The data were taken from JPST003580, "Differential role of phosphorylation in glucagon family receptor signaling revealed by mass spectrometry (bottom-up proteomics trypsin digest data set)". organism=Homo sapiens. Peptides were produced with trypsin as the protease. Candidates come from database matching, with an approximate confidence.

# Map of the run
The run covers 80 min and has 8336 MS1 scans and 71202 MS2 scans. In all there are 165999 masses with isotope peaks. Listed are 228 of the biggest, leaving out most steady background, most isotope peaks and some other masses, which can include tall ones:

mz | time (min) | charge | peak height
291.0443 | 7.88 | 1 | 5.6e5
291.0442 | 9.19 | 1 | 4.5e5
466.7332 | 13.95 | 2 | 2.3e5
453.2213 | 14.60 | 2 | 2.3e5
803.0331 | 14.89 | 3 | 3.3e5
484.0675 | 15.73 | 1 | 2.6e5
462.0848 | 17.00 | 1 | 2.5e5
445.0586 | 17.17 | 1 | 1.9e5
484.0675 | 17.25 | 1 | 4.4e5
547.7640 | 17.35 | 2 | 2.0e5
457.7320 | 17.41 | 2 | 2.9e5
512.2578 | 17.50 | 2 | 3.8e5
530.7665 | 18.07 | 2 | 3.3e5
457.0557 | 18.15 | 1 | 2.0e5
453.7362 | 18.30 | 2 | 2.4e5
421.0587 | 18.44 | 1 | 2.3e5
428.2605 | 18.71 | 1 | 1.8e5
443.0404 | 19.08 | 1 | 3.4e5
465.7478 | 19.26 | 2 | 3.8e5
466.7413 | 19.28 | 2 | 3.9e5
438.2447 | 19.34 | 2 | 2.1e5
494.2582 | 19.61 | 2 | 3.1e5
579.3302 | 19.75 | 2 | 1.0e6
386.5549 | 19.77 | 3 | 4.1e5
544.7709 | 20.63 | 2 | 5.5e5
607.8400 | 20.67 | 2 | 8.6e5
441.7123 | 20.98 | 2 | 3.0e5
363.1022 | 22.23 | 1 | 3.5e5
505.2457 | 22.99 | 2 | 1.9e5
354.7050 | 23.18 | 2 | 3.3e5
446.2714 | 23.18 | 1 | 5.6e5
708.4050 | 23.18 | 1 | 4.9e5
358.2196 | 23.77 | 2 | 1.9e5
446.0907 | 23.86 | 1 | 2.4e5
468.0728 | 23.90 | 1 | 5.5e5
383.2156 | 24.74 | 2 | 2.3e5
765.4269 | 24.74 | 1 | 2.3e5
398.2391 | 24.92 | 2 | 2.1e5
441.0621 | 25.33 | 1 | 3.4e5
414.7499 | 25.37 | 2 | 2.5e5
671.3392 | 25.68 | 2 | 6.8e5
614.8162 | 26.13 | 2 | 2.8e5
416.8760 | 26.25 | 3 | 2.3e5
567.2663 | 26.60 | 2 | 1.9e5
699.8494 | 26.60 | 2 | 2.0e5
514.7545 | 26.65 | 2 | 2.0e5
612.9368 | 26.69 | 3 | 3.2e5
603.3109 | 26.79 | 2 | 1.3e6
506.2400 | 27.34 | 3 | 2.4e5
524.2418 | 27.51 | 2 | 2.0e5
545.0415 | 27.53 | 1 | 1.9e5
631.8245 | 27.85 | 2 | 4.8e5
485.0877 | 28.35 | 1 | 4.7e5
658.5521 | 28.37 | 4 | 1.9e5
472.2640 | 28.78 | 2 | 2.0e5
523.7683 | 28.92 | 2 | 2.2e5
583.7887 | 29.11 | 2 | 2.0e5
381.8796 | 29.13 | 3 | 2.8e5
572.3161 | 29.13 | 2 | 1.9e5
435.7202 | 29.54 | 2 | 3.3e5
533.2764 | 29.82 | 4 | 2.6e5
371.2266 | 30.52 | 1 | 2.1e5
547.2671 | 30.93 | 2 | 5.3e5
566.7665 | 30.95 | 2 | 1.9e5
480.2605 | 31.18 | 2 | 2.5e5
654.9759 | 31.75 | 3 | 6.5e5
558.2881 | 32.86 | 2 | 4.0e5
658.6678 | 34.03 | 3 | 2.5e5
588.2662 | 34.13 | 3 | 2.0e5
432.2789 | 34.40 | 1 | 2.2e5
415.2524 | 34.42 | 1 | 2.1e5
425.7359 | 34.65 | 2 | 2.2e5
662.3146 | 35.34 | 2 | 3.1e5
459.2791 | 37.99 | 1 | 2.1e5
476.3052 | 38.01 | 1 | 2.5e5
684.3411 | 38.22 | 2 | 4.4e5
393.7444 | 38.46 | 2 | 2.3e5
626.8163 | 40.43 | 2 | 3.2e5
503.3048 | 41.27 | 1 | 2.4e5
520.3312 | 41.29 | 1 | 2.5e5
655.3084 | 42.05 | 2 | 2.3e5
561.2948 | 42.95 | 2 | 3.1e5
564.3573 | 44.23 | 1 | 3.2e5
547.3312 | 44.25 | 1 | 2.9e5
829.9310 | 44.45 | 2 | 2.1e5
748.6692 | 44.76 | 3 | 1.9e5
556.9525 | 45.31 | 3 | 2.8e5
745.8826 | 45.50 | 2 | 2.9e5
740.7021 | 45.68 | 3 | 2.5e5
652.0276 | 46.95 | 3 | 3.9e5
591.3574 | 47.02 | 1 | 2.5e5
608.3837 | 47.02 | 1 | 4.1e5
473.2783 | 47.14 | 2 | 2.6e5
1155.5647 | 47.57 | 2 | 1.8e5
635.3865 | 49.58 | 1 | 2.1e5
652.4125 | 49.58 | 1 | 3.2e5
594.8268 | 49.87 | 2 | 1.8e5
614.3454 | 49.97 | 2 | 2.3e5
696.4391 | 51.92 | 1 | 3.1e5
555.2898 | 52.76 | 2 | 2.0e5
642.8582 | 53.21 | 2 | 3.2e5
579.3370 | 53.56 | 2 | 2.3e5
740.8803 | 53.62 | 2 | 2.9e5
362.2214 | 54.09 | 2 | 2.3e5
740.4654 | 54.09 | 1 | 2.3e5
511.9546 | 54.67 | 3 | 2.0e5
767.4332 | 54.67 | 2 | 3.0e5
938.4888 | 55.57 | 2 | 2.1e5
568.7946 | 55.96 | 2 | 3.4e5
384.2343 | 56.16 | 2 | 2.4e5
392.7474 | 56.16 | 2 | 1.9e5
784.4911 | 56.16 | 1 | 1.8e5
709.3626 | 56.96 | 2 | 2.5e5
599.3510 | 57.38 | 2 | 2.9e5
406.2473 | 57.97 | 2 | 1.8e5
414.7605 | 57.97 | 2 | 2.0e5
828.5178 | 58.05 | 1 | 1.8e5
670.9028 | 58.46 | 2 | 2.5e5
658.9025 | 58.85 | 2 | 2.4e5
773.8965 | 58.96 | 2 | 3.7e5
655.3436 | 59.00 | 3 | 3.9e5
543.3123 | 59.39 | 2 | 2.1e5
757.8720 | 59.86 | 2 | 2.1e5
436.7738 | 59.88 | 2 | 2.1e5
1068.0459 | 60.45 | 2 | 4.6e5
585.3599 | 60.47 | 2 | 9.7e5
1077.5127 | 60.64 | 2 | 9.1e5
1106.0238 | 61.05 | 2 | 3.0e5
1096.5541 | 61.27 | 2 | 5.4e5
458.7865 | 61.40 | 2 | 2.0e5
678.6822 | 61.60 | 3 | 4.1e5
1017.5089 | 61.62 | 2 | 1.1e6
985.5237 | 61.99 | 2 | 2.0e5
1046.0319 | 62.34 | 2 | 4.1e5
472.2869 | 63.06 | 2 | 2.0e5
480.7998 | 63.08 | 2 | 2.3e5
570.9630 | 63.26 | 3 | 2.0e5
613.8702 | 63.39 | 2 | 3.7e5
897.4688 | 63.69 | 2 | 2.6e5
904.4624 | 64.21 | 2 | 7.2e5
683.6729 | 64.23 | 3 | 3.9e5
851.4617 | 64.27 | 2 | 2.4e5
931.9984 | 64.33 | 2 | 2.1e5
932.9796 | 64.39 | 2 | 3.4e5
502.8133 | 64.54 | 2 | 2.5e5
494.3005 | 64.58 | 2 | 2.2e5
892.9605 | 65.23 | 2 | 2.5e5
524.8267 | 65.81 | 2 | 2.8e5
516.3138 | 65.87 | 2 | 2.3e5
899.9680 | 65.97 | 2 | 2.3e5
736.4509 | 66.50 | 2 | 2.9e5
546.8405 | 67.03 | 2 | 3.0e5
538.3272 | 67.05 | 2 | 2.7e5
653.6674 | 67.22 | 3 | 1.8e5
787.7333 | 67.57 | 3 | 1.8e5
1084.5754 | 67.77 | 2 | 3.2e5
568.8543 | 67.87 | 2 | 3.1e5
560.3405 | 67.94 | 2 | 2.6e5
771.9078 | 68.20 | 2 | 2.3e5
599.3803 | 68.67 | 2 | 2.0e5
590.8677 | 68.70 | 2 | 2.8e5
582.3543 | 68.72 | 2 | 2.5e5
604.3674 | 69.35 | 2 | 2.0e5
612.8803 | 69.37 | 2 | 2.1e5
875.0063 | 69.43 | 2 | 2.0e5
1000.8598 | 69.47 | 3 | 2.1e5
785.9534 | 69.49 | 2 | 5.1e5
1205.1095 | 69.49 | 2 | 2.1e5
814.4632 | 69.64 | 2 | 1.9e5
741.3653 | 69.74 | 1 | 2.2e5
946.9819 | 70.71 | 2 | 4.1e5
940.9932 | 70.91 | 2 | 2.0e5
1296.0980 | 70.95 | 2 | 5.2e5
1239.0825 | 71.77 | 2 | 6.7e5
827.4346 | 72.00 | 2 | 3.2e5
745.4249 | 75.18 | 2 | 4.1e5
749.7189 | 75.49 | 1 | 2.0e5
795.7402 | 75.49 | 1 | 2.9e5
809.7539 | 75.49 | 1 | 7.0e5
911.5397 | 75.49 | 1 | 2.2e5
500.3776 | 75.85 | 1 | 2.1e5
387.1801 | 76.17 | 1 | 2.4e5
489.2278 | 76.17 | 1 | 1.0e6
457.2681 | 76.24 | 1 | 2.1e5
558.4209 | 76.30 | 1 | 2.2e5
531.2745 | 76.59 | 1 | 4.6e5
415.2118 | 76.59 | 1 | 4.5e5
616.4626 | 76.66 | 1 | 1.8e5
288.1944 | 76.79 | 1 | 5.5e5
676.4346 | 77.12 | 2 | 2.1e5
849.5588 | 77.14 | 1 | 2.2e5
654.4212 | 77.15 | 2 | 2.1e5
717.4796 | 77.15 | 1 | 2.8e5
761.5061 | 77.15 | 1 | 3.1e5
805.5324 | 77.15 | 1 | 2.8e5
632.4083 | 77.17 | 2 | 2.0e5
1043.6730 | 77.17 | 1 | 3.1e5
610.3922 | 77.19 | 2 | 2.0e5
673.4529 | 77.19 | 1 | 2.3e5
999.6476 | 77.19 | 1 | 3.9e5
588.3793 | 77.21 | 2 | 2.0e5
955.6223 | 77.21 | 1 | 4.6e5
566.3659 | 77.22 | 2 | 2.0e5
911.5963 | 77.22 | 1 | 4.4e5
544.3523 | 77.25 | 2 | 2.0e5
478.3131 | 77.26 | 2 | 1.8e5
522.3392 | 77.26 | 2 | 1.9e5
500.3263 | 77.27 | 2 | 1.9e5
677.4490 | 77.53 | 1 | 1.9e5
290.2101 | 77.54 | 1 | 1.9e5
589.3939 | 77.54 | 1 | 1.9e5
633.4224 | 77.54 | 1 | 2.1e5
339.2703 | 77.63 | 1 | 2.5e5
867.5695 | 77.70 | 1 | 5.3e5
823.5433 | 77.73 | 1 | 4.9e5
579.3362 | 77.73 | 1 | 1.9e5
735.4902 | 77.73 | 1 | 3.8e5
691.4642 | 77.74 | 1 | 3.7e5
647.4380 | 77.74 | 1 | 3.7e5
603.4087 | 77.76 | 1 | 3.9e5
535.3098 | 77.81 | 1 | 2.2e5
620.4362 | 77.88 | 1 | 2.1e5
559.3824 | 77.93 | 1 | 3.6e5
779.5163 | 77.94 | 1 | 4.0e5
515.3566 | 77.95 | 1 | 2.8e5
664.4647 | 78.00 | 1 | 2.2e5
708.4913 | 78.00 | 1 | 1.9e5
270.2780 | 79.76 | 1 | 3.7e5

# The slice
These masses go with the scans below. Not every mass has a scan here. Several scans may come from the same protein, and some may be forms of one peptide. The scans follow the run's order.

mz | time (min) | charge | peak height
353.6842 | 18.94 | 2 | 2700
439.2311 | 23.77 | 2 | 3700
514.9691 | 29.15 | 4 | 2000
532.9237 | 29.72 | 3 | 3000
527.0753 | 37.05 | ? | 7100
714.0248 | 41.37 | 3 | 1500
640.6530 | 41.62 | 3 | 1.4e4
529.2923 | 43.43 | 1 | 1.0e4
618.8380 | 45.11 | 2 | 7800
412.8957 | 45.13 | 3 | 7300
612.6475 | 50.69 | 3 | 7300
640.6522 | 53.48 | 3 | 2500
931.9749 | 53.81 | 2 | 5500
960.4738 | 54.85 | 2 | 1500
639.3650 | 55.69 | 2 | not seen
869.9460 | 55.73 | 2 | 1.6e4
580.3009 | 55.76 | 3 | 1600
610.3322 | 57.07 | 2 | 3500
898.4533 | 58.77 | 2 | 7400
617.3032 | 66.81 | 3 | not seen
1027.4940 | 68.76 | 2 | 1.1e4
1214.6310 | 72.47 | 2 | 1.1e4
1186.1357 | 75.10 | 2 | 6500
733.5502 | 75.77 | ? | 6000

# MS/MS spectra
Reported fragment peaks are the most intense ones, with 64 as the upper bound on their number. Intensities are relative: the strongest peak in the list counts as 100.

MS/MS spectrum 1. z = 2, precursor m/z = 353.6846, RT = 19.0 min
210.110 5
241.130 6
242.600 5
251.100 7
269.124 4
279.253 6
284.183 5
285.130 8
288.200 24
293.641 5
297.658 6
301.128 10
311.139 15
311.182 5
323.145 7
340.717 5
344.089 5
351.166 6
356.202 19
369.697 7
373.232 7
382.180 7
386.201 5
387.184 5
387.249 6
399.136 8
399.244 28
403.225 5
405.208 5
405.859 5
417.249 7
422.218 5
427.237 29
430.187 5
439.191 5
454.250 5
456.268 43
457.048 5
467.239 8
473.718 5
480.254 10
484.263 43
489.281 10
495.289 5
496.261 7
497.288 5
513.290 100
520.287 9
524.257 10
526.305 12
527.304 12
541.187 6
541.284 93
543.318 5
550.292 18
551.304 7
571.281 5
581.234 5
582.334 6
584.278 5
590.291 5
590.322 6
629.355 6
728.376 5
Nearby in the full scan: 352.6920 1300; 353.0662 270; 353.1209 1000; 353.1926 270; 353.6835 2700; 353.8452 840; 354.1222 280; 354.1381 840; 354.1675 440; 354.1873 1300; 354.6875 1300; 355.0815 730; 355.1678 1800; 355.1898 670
Identified fragments: nothing assigned
Suggested sequence: VTGSLET
Match confidence: 40%

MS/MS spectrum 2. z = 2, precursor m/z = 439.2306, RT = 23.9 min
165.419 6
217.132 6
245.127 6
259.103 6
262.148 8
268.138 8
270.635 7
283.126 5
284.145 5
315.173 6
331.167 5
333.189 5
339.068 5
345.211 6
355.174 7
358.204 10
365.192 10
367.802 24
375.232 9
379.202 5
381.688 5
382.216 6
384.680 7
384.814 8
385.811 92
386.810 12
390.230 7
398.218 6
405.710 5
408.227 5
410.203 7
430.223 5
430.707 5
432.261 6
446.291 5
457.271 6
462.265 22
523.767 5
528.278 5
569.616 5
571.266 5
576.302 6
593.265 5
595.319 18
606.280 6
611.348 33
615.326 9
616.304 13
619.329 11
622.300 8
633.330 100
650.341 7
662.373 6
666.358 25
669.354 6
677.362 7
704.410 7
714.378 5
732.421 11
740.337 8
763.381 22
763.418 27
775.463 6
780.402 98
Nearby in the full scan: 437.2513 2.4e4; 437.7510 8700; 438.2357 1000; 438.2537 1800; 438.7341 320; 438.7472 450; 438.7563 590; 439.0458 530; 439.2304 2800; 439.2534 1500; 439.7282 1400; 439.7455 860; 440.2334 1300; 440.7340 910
Identified fragments: 262.15 -> y2 +SR; 375.23 -> y3 +I; 462.27 -> y4 +S; 576.30 -> y5 +N; 633.33 -> y6 +G; 780.40 -> y7 +F; 245.13 -> b2 +PF; 616.30 -> b6; 358.20 -> y3-NH3; 615.33 -> y6-H2O; 763.38 -> y7-NH3; 381.69 -> y7-H2O²⁺; 217.13 -> a2; 430.22 -> prec-H2O²⁺; 430.71 -> prec-NH3²⁺; 259.10 -> int(GNS)
Suggested sequence: PFGNSISR
Match confidence: 99%

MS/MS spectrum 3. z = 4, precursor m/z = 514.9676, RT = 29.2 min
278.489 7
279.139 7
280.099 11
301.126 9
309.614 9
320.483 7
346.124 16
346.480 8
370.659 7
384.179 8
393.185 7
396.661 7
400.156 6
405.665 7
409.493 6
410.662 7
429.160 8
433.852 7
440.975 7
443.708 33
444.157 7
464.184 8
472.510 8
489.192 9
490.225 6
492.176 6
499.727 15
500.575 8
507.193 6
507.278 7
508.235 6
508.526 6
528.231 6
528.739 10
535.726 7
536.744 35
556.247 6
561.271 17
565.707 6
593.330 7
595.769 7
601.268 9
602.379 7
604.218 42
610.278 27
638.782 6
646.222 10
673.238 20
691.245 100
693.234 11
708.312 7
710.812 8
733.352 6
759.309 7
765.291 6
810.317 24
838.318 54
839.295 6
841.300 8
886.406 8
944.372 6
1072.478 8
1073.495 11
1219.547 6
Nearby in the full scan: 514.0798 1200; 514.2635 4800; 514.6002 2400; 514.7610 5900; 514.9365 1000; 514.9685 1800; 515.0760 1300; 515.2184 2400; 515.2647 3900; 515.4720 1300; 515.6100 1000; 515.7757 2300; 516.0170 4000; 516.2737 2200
Identified fragments: 561.27 -> y4; 393.19 -> y6²⁺ +SH; 886.41 -> y7 +T; 443.71 -> y7²⁺; 508.24 -> y8²⁺ +E; 1072.48 -> y9 +G; 536.74 -> y9²⁺; 1219.55 -> y10 +F; 610.28 -> y10²⁺; 489.19 -> b3 +[+57.0215]-C[+57.0215]RD; 604.22 -> b4 +D; 691.25 -> b5 +S; 346.12 -> b5²⁺; 838.32 -> b6 +F; 384.18 -> y6-H2O²⁺; 499.73 -> y8-NH3²⁺; 528.23 -> y9-NH3²⁺; 601.27 -> y10-H2O²⁺; 673.24 -> b5-H2O; 410.66 -> b6-H2O²⁺; 810.32 -> a6
Suggested sequence: [+57.0215]-C[+57.0215]RDDSFFGETSHNYHK
Match confidence: 70%

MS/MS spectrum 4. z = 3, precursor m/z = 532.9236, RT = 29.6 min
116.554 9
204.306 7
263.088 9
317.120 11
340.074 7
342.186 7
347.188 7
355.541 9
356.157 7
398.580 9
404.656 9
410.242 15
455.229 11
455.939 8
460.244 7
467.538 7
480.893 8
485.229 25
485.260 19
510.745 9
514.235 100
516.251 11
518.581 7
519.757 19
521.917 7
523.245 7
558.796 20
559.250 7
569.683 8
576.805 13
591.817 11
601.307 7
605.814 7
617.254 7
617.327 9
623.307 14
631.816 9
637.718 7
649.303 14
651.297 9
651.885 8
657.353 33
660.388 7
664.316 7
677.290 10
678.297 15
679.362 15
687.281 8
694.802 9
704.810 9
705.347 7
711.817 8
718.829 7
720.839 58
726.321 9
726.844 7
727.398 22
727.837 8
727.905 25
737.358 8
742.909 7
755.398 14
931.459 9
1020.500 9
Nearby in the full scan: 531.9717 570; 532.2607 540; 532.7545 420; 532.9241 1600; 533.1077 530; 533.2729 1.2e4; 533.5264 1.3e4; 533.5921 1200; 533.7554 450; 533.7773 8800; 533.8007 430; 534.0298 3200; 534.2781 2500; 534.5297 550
Identified fragments: nothing assigned
Suggested sequence: no confident match

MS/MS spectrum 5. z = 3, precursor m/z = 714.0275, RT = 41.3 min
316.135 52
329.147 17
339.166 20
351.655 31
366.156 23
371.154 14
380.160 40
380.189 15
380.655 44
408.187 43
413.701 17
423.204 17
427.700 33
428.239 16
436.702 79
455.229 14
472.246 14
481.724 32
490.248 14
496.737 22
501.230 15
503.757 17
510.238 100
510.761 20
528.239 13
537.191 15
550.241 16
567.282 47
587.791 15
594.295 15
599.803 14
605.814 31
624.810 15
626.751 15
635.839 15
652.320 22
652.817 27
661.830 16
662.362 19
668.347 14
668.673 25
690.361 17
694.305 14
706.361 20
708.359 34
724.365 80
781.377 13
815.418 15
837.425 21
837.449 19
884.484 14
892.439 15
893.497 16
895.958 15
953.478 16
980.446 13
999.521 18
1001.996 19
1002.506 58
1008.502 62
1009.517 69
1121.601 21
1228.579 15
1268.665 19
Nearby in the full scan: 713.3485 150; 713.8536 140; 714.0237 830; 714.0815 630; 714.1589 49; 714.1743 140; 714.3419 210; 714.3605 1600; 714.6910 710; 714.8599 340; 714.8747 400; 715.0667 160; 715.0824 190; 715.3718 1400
Identified fragments: 490.25 -> y4; 724.37 -> y6 +PH; 837.45 -> y7 +L; 1008.50 -> y9 +GN; 1121.60 -> y10 +I; 1268.67 -> y11 +F; 895.96 -> y15²⁺; 953.48 -> y16²⁺ +D; 1002.00 -> y17²⁺ +P; 316.14 -> b5²⁺; 380.16 -> b6²⁺ +Q; 436.70 -> b7²⁺ +L; 510.24 -> b8²⁺ +F; 652.32 -> b11²⁺ +IGN; 472.25 -> y4-H2O; 706.36 -> y6-H2O; 371.15 -> b6-H2O²⁺; 427.70 -> b7-H2O²⁺; 501.23 -> b8-H2O²⁺; 708.36 -> prec-NH3³⁺; 652.82 -> b11²⁺ 13C
Suggested sequence: HPDSH[+57.0215]QLFIGNLPHEVDK
Match confidence: 65%
Alternatives: HPD[+57.0215]SHQLFIGNLPHEVDK - 5%

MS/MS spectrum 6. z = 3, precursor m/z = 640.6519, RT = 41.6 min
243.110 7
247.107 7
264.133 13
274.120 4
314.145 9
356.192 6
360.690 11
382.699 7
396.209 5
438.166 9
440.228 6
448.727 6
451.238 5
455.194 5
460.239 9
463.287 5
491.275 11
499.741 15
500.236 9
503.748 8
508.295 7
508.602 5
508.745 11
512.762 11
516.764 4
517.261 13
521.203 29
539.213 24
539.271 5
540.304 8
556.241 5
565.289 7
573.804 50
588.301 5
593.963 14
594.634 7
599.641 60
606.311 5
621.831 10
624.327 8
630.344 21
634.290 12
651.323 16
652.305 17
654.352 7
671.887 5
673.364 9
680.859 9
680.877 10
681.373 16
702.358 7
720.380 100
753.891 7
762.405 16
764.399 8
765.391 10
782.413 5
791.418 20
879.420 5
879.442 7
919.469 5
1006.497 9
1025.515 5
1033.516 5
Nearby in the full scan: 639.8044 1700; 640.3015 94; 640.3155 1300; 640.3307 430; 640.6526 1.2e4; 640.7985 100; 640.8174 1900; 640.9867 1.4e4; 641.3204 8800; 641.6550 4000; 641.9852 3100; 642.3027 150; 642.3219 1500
Identified fragments: 448.73 -> y7²⁺; 512.76 -> y8²⁺ +Q; 455.19 -> b3 +QYY; 556.24 -> b4 +T; 782.41 -> b6 +LL; 503.75 -> y8-H2O²⁺; 274.12 -> b2-H2O; 438.17 -> b3-NH3; 539.21 -> b4-NH3; 651.32 -> b5-H2O; 652.31 -> b5-NH3; 764.40 -> b6-H2O; 765.39 -> b6-NH3; 879.42 -> b7-NH3; 1006.50 -> b8-H2O; 264.13 -> a2
Suggested sequence: QYYTLLNQAPDM[+57.0215]LHR
Match confidence: 20%
Alternatives: QYYTLLNQAPDMLH[+57.0215]R - 15%; QYYTLLNQAPD[+57.0215]MLHR - 5%

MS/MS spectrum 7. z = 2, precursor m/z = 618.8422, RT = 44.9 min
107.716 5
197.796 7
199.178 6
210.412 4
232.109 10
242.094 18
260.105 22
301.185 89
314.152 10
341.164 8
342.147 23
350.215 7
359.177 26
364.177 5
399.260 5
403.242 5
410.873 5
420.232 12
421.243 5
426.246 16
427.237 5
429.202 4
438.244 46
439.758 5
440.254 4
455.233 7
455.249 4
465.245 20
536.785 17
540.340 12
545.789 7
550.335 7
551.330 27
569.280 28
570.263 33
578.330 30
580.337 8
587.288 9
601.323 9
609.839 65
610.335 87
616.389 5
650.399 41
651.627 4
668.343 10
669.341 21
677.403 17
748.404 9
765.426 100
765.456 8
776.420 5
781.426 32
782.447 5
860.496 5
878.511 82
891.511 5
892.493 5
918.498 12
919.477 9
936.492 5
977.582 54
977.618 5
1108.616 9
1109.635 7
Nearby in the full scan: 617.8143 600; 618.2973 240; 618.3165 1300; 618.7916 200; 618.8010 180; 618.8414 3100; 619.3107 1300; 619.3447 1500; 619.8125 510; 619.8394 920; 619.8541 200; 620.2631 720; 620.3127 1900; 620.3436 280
Identified fragments: 301.19 -> y3 +PGK; 438.24 -> y4 +H; 551.33 -> y5 +L; 650.40 -> y6 +V; 765.43 -> y7 +D; 878.51 -> y8 +I; 439.76 -> y8²⁺; 977.58 -> y9 +V; 1108.62 -> y10 +M; 260.11 -> b2 +QM; 359.18 -> b3 +V; 587.29 -> b5 +ID; 936.49 -> b8 +VLH; 545.79 -> b10²⁺ +PG; 748.40 -> y7-NH3; 860.50 -> y8-H2O; 242.09 -> b2-H2O; 341.16 -> b3-H2O; 342.15 -> b3-NH3; 455.23 -> b4-NH3; 569.28 -> b5-H2O; 570.26 -> b5-NH3; 668.34 -> b6-H2O; 669.34 -> b6-NH3; 781.43 -> b7-H2O; 918.50 -> b8-H2O; 919.48 -> b8-NH3; 536.79 -> b10-H2O²⁺; 232.11 -> a2; 609.84 -> prec-H2O²⁺; 610.34 -> prec-NH3²⁺; 465.25 -> int(DVLH)
Suggested sequence: QMVIDVLHPGK
Match confidence: 99%

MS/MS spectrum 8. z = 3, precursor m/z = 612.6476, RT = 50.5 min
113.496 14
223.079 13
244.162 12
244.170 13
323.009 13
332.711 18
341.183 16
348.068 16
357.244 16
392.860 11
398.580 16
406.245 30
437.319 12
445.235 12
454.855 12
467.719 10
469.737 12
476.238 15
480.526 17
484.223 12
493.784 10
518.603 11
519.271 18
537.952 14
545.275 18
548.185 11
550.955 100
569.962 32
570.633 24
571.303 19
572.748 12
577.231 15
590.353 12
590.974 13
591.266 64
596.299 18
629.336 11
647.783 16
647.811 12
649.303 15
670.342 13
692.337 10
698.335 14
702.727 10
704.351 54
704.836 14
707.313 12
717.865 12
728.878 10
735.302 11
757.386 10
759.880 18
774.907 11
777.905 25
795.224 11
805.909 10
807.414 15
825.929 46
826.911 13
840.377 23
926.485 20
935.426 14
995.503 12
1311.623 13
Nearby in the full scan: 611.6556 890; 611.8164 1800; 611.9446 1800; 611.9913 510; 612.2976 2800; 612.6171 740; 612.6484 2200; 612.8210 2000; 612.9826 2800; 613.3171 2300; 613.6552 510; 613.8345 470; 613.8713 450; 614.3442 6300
Identified fragments: 244.16 -> y2 +PK; 357.24 -> y3 +L; 332.71 -> y6²⁺ +HGL; 406.25 -> y7²⁺ +F; 728.88 -> y13²⁺; 518.60 -> y14³⁺ +P; 825.93 -> y15²⁺ +P; 550.96 -> y15³⁺; 519.27 -> y9-H2O²⁺
Suggested sequence: [+57.0215]-GAPPSSNIEDFHGLLPK
Match confidence: 25%
Alternatives: GAPPSSNIED[+57.0215]FHGLLPK - 5%; GAPPSSNIE[+57.0215]DFHGLLPK - 5%

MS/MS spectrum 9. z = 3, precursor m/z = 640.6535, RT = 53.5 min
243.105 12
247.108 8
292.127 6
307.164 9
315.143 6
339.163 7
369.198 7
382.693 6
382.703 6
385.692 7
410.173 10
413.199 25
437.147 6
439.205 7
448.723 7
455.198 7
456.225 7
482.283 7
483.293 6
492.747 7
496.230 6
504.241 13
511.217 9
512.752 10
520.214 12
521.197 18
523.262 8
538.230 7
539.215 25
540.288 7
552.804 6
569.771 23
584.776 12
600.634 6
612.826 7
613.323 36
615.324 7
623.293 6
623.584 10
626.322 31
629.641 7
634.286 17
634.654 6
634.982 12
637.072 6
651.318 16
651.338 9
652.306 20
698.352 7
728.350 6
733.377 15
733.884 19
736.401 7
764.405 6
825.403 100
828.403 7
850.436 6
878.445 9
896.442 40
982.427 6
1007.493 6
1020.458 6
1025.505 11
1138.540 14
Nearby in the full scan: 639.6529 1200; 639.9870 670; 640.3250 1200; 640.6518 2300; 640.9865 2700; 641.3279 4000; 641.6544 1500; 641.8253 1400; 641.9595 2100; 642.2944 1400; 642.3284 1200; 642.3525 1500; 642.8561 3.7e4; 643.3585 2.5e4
Identified fragments: 369.20 -> y2 +H[+57.0215]R; 482.28 -> y3 +L; 613.32 -> y4 +M; 307.16 -> y4²⁺; 728.35 -> y5 +D; 825.40 -> y6 +P; 413.20 -> y6²⁺; 448.72 -> y7²⁺ +A; 512.75 -> y8²⁺ +Q; 1138.54 -> y9 +N; 569.77 -> y9²⁺; 626.32 -> y10²⁺ +L; 733.38 -> y12²⁺ +TL; 292.13 -> b2 +QY; 455.20 -> b3 +Y; 896.44 -> b7; 504.24 -> y8-NH3²⁺; 538.23 -> b4-H2O; 539.22 -> b4-NH3; 651.32 -> b5-H2O; 652.31 -> b5-NH3; 764.41 -> b6-H2O; 878.45 -> b7-H2O; 1007.49 -> b8-NH3; 634.65 -> prec-H2O³⁺; 634.98 -> prec-NH3³⁺; 733.88 -> y12²⁺ 13C
Suggested sequence: QYYTLLNQAPDMLH[+57.0215]R
Match confidence: 75%

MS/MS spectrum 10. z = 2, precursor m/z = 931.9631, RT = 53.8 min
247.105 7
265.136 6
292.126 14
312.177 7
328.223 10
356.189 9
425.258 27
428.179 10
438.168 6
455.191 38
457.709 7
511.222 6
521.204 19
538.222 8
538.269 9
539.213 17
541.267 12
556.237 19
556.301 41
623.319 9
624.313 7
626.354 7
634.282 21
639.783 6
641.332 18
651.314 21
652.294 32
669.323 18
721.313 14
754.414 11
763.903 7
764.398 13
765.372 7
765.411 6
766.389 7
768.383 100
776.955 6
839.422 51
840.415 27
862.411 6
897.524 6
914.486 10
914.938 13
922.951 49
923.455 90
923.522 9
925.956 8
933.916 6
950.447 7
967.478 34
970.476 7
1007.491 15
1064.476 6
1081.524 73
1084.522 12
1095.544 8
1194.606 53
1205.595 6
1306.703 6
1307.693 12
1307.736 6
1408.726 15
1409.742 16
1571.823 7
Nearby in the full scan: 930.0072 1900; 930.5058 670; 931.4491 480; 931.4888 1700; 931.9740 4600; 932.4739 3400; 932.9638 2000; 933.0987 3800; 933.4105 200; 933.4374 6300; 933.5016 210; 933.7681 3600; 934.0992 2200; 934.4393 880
Identified fragments: 312.18 -> y2 +HR; 425.26 -> y3 +L; 556.30 -> y4 +M; 768.38 -> y6 +PD; 839.42 -> y7 +A; 967.48 -> y8 +Q; 1081.52 -> y9 +N; 541.27 -> y9²⁺; 1194.61 -> y10 +L; 1307.69 -> y11 +L; 1408.73 -> y12 +T; 1571.82 -> y13 +Y; 292.13 -> b2 +QY; 455.19 -> b3 +Y; 556.24 -> b4 +T; 669.32 -> b5 +L; 1095.54 -> b9; 950.45 -> y8-NH3; 1064.48 -> y9-NH3; 438.17 -> b3-NH3; 538.22 -> b4-H2O; 539.21 -> b4-NH3; 651.31 -> b5-H2O; 652.29 -> b5-NH3; 764.40 -> b6-H2O; 765.37 -> b6-NH3; 1007.49 -> b8-NH3; 641.33 -> a5; 922.95 -> prec-H2O²⁺; 923.46 -> prec-NH3²⁺; 328.22 -> int(TLL); 428.18 -> int(YYT)
Suggested sequence: QYYTLLNQAPDMLHR
Match confidence: 99%

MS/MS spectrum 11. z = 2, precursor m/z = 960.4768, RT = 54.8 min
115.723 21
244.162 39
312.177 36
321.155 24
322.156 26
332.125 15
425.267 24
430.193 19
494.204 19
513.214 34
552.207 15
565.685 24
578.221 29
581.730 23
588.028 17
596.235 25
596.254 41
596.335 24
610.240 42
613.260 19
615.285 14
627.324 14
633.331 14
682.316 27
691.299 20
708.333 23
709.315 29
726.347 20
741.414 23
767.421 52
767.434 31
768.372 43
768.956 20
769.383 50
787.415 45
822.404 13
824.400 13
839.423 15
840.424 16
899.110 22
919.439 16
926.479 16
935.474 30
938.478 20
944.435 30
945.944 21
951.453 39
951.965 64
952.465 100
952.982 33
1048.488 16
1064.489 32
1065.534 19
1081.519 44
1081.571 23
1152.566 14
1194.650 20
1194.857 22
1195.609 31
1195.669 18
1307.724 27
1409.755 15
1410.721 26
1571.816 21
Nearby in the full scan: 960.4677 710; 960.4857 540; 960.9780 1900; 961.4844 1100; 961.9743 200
Identified fragments: 312.18 -> y2 +HR; 425.27 -> y3 +L; 768.37 -> y6 +PDM; 1571.82 -> y13; 613.26 -> b4; 726.35 -> b5 +L; 839.42 -> b6 +L; 1081.52 -> b8 +NQ; 1152.57 -> b9 +A; 332.13 -> b2-NH3; 494.20 -> b3-H2O; 596.24 -> b4-NH3; 708.33 -> b5-H2O; 709.32 -> b5-NH3; 822.40 -> b6-NH3; 935.47 -> b7-H2O; 1064.49 -> b8-NH3; 321.16 -> a2; 951.45 -> prec-H2O²⁺; 951.97 -> prec-NH3²⁺; 952.47 -> prec-NH3²⁺ 13C
Suggested sequence: [+57.0215]-QYYTLLNQAPDMLHR
Match confidence: 35%

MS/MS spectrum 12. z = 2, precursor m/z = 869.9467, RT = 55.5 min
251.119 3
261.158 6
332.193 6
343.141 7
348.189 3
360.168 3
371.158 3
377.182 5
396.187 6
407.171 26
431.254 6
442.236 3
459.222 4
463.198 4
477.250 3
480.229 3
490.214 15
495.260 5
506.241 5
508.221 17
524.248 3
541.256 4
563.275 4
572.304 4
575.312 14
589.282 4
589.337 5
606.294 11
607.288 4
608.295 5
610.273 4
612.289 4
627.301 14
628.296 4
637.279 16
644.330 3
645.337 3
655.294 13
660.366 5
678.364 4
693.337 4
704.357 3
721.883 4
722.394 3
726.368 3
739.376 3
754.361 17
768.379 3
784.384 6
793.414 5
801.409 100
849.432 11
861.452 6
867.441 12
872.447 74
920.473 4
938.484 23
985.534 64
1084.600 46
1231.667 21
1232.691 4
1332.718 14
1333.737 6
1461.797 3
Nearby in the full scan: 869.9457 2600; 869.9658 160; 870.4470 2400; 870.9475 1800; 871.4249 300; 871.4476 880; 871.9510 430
Identified fragments: 261.16 -> y2 +NK; 332.19 -> y3 +A; 431.25 -> y4 +V; 575.31 -> y6 +GS; 704.36 -> y7 +E; 801.41 -> y8 +P; 872.45 -> y9 +A; 985.53 -> y10 +L; 1084.60 -> y11 +V; 1231.67 -> y12 +F; 1332.72 -> y13 +T; 407.17 -> b3 +FMQ; 508.22 -> b4 +T; 655.29 -> b5 +F; 754.36 -> b6 +V; 867.44 -> b7 +L; 938.48 -> b8 +A; 784.38 -> y8-NH3; 721.88 -> y14-H2O²⁺; 490.21 -> b4-H2O; 637.28 -> b5-H2O; 849.43 -> b7-H2O; 920.47 -> b8-H2O; 251.12 -> a2; 480.23 -> a4; 726.37 -> a6; 348.19 -> int(TFV); 371.16 -> int(PEGS); 377.18 -> int(QTF)
Suggested sequence: FMQTFVLAPEGSVANK
Match confidence: 99%

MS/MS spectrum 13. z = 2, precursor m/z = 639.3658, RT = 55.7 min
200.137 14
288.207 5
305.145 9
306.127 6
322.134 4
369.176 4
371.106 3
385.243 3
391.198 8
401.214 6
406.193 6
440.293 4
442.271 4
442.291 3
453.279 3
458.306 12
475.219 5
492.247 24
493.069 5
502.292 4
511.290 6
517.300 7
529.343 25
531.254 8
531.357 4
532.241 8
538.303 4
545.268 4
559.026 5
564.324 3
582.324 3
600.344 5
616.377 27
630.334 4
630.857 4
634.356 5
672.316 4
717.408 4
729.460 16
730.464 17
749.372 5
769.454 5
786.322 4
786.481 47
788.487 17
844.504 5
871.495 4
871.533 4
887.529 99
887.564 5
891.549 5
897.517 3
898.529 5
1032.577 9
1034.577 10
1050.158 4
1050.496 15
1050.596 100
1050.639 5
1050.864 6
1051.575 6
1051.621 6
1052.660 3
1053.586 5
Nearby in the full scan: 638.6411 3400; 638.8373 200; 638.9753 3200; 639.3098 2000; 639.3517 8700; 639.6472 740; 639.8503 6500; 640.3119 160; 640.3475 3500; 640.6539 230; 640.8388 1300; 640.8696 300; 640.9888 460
Identified fragments: 288.21 -> y2 +LR; 458.31 -> y4 +GL; 529.34 -> y5 +A; 616.38 -> y6 +S; 729.46 -> y7 +L; 786.48 -> y8 +G; 887.53 -> y9 +T; 1050.60 -> y10 +Y; 391.20 -> b3 +[+57.0215]-GIY; 492.25 -> b4 +T; 749.37 -> b7 +GLS; 769.45 -> y8-NH3; 1032.58 -> y10-H2O; 531.25 -> b5-H2O; 200.14 -> a2; 630.86 -> prec-NH3²⁺
Suggested sequence: [+57.0215]-GIYTGLSAGLLR
Match confidence: 70%

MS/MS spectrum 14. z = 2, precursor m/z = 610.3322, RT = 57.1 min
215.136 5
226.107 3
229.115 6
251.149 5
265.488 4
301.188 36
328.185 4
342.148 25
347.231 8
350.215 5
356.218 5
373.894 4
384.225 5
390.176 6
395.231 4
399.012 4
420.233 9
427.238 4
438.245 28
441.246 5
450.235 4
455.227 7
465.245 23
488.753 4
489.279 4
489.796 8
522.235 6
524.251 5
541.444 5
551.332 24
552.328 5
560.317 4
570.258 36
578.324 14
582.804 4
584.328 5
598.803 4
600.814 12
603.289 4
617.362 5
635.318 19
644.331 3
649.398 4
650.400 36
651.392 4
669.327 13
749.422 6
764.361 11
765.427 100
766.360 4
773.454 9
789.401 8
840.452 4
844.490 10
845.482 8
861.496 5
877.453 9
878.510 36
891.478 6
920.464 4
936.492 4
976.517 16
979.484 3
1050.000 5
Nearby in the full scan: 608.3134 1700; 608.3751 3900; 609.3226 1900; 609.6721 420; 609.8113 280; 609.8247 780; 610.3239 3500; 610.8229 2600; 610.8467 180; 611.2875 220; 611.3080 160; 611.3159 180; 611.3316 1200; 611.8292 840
Compared with scan 7, this peptide measures about 17.02 Da lighter. Recurring here: that scan's y3, y4, y5, y6, y7 and y8. Moved by the same mass: scan 7's b3 to 342.15, b5 to 570.26.
Identified fragments: 301.19 -> y3 +PGK; 438.25 -> y4 +H; 551.33 -> y5 +L; 650.40 -> y6 +V; 765.43 -> y7 +D; 878.51 -> y8 +I; 342.15 -> b3 +[-17.0265]-QMV; 455.23 -> b4 +I; 570.26 -> b5 +D; 669.33 -> b6 +V; 420.23 -> y4-H2O; 861.50 -> y8-NH3; 427.24 -> a4; 251.15 -> int(LH); 328.19 -> int(VID); 465.25 -> int(DVLH)
Suggested sequence: [-17.0265]-QMVIDVLHPGK
Match confidence: 99%

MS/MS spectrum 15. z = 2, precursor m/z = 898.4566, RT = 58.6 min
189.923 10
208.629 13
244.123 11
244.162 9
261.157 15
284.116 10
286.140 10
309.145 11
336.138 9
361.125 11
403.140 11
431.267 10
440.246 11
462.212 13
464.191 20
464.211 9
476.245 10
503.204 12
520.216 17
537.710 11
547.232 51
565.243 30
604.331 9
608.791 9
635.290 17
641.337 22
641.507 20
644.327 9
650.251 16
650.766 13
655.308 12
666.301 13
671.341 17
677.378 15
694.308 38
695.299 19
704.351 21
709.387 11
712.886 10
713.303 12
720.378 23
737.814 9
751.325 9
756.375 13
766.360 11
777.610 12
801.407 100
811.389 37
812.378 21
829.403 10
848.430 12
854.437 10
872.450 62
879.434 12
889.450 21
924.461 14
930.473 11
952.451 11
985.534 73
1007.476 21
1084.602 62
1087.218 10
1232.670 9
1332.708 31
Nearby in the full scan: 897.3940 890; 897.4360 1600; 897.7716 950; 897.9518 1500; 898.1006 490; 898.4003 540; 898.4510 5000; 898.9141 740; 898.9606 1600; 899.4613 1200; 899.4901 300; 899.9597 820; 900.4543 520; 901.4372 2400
Against scan 12, this peptide measures about 57.02 Da heavier. Shared peaks include scan 12's y2, y7, y8, y9, y10, y11 and y13. Shifted by that mass: that scan's b3 to 464.19, b4 to 565.24, b6 to 811.39, b7 to 924.46.
Identified fragments: 261.16 -> y2 +NK; 431.27 -> y4 +VA; 704.35 -> y7 +EGS; 801.41 -> y8 +P; 872.45 -> y9 +A; 985.53 -> y10 +L; 1084.60 -> y11 +V; 1332.71 -> y13 +TF; 336.14 -> b2 +[+57.0215]-FM; 464.19 -> b3 +Q; 565.24 -> b4 +T; 811.39 -> b6 +FV; 924.46 -> b7 +L; 854.44 -> y9-H2O; 547.23 -> b4-H2O; 694.31 -> b5-H2O; 695.30 -> b5-NH3; 889.45 -> prec-H2O²⁺
Suggested sequence: [+57.0215]-FMQTFVLAPEGSVANK
Match confidence: 75%

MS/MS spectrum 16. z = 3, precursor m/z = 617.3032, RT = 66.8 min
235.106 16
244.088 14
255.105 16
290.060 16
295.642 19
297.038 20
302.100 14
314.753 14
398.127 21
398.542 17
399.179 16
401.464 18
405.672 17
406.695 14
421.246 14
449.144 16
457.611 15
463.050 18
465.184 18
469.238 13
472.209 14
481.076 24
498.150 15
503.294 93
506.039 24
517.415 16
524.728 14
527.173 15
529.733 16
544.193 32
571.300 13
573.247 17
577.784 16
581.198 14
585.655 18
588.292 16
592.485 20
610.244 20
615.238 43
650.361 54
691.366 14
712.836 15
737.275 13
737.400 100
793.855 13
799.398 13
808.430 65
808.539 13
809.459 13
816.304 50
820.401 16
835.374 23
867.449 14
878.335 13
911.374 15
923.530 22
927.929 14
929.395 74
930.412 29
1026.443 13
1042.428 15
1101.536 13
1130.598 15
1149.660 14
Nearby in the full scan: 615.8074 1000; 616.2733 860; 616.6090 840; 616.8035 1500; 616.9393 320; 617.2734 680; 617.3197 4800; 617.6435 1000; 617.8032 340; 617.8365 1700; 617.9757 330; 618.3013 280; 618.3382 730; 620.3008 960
Identified fragments: 503.29 -> y5; 650.36 -> y6 +F; 737.40 -> y7 +S; 808.43 -> y8 +A; 544.19 -> b5; 615.24 -> b6 +A; 816.30 -> b8 +SN; 929.40 -> b9 +I; 398.13 -> b4-H2O; 527.17 -> b5-NH3; 911.37 -> b9-H2O; 302.10 -> int(DAD)
Suggested sequence: [+57.0215]-GDADQASNILASFGLSAR
Match confidence: 70%

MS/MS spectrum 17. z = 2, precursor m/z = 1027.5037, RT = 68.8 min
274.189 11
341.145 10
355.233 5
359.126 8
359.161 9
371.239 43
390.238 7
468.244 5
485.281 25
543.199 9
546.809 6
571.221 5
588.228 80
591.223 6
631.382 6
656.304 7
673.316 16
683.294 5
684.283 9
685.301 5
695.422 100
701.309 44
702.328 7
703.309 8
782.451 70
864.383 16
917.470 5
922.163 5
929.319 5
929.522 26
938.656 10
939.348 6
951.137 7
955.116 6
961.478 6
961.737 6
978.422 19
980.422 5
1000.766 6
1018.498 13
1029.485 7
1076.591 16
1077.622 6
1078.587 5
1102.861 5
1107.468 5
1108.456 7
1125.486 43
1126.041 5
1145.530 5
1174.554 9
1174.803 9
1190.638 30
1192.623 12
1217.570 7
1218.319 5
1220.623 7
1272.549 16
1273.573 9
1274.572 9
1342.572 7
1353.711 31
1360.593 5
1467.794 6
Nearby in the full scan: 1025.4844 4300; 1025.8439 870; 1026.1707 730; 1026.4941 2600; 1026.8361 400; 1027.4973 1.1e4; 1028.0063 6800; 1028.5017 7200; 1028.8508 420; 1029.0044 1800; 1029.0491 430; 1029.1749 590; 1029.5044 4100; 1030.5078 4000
Identified fragments: 274.19 -> y2 +VR; 371.24 -> y3 +P; 485.28 -> y4 +N; 695.42 -> y6 +PL; 782.45 -> y7 +S; 929.52 -> y8 +F; 1076.59 -> y9 +F; 1190.64 -> y10 +N; 1353.71 -> y11 +Y; 359.16 -> b3 +[+57.0215]-ATE; 588.23 -> b5 +ND; 701.31 -> b6 +I; 864.38 -> b7 +Y; 978.42 -> b8 +N; 1125.49 -> b9 +F; 1272.55 -> b10 +F; 341.15 -> b3-H2O; 683.29 -> b6-H2O; 684.28 -> b6-NH3; 1107.47 -> b9-H2O; 1108.46 -> b9-NH3; 1342.57 -> b11-NH3; 673.32 -> a6; 1018.50 -> prec-H2O²⁺
Suggested sequence: [+57.0215]-ATENDIYNFFSPLNPVR
Match confidence: 70%

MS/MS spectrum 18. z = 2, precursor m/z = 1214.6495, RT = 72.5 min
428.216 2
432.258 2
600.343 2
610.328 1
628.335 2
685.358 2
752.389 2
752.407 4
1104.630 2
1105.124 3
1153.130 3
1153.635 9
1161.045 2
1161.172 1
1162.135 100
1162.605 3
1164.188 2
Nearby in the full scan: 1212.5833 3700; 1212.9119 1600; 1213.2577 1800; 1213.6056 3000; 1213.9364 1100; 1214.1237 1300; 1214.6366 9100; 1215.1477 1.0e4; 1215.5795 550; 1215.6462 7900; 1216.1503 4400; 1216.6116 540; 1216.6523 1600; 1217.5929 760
Identified fragments: nothing assigned
Suggested sequence: unknown

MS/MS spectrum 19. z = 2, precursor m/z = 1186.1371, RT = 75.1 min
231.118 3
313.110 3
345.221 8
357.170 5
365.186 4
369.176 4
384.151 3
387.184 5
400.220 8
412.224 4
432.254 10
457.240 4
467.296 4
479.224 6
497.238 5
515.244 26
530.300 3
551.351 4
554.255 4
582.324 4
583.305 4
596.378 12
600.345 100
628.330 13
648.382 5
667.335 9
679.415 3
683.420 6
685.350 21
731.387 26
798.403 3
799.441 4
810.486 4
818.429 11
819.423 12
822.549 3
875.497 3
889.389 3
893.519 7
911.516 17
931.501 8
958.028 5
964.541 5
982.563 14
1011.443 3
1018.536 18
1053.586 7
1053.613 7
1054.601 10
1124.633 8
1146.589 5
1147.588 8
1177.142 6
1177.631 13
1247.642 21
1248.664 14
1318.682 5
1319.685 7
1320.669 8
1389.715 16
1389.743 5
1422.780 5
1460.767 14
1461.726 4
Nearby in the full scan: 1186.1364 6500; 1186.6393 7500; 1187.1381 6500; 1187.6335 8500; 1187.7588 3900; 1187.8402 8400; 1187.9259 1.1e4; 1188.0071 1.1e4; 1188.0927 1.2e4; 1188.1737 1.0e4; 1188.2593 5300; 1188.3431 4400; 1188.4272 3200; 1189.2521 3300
Identified fragments: 345.22 -> y3 +LGR; 432.25 -> y4 +S; 600.35 -> y6 +PA; 731.39 -> y7 +M; 818.43 -> y8 +S; 931.50 -> y9 +L; 1018.54 -> y10 +S; 1146.59 -> y11 +Q; 1247.64 -> y12 +T; 1318.68 -> y13 +A; 1389.72 -> y14 +A; 1460.77 -> y15 +A; 387.18 -> b4; 515.24 -> b6 +AG; 628.33 -> b7 +I; 685.35 -> b8 +G; 911.52 -> b10 +LL; 982.56 -> b11 +A; 1053.59 -> b12 +A; 1124.63 -> b13 +A; 369.18 -> b4-H2O; 497.24 -> b6-H2O; 667.34 -> b8-H2O; 893.52 -> b10-H2O; 964.54 -> b11-H2O; 1422.78 -> b16-H2O; 1177.14 -> prec-H2O²⁺; 1177.63 -> prec-NH3²⁺; 1319.69 -> y13 13C
Suggested sequence: DLSAAGIGLLAAATQSLSMPASLGR
Match confidence: 99%

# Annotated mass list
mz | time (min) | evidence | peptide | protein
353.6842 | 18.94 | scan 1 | VTGSLET (only a guess) | VDAC1, if the peptide is right
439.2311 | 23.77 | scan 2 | PFGNSISR | LBR
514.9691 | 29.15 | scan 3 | [+57.0215]-C[+57.0215]RDDSFFGETSHNYHK (uncertain) | MATR3, if the peptide is right
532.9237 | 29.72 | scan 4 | unknown | -
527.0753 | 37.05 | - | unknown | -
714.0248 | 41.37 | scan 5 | HPDSH[+57.0215]QLFIGNLPHEVDK (uncertain) | G3BP1, if the peptide is right
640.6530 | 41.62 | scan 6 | QYYTLLNQAPDM[+57.0215]LHR (only a guess) | G3BP1, if the peptide is right
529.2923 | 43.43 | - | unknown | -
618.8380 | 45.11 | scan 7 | QMVIDVLHPGK | RPS24
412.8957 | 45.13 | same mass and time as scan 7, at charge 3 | QMVIDVLHPGK | RPS24
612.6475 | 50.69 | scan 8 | [+57.0215]-GAPPSSNIEDFHGLLPK (only a guess) | MATR3, if the peptide is right
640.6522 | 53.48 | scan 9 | QYYTLLNQAPDMLH[+57.0215]R (uncertain) | G3BP1, if the peptide is right
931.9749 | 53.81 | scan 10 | QYYTLLNQAPDMLHR | G3BP1
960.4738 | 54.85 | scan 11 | [+57.0215]-QYYTLLNQAPDMLHR (only a guess) | G3BP1, if the peptide is right
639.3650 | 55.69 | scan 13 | [+57.0215]-GIYTGLSAGLLR (uncertain) | SLC25A11, if the peptide is right
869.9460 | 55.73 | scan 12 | FMQTFVLAPEGSVANK | G3BP1
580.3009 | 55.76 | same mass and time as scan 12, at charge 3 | FMQTFVLAPEGSVANK | G3BP1
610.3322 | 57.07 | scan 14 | [-17.0265]-QMVIDVLHPGK | RPS24
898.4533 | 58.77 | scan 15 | [+57.0215]-FMQTFVLAPEGSVANK (uncertain) | G3BP1, if the peptide is right
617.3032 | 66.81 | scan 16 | [+57.0215]-GDADQASNILASFGLSAR (uncertain) | MATR3, if the peptide is right
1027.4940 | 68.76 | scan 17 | [+57.0215]-ATENDIYNFFSPLNPVR (uncertain) | HNRNPH1 (or a close relative), if the peptide is right
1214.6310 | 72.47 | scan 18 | unknown | -
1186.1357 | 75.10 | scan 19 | DLSAAGIGLLAAATQSLSMPASLGR | MATR3
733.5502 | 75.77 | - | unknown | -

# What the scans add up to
- Scans 10 and 12: 2 peptides of Ras GTPase-activating protein-binding protein 1 (G3BP1, Q13283). These scans cover residues 18-32 and 108-123 of its 466 residues. Scans 5, 6, 9, 11 and 15 may belong here too.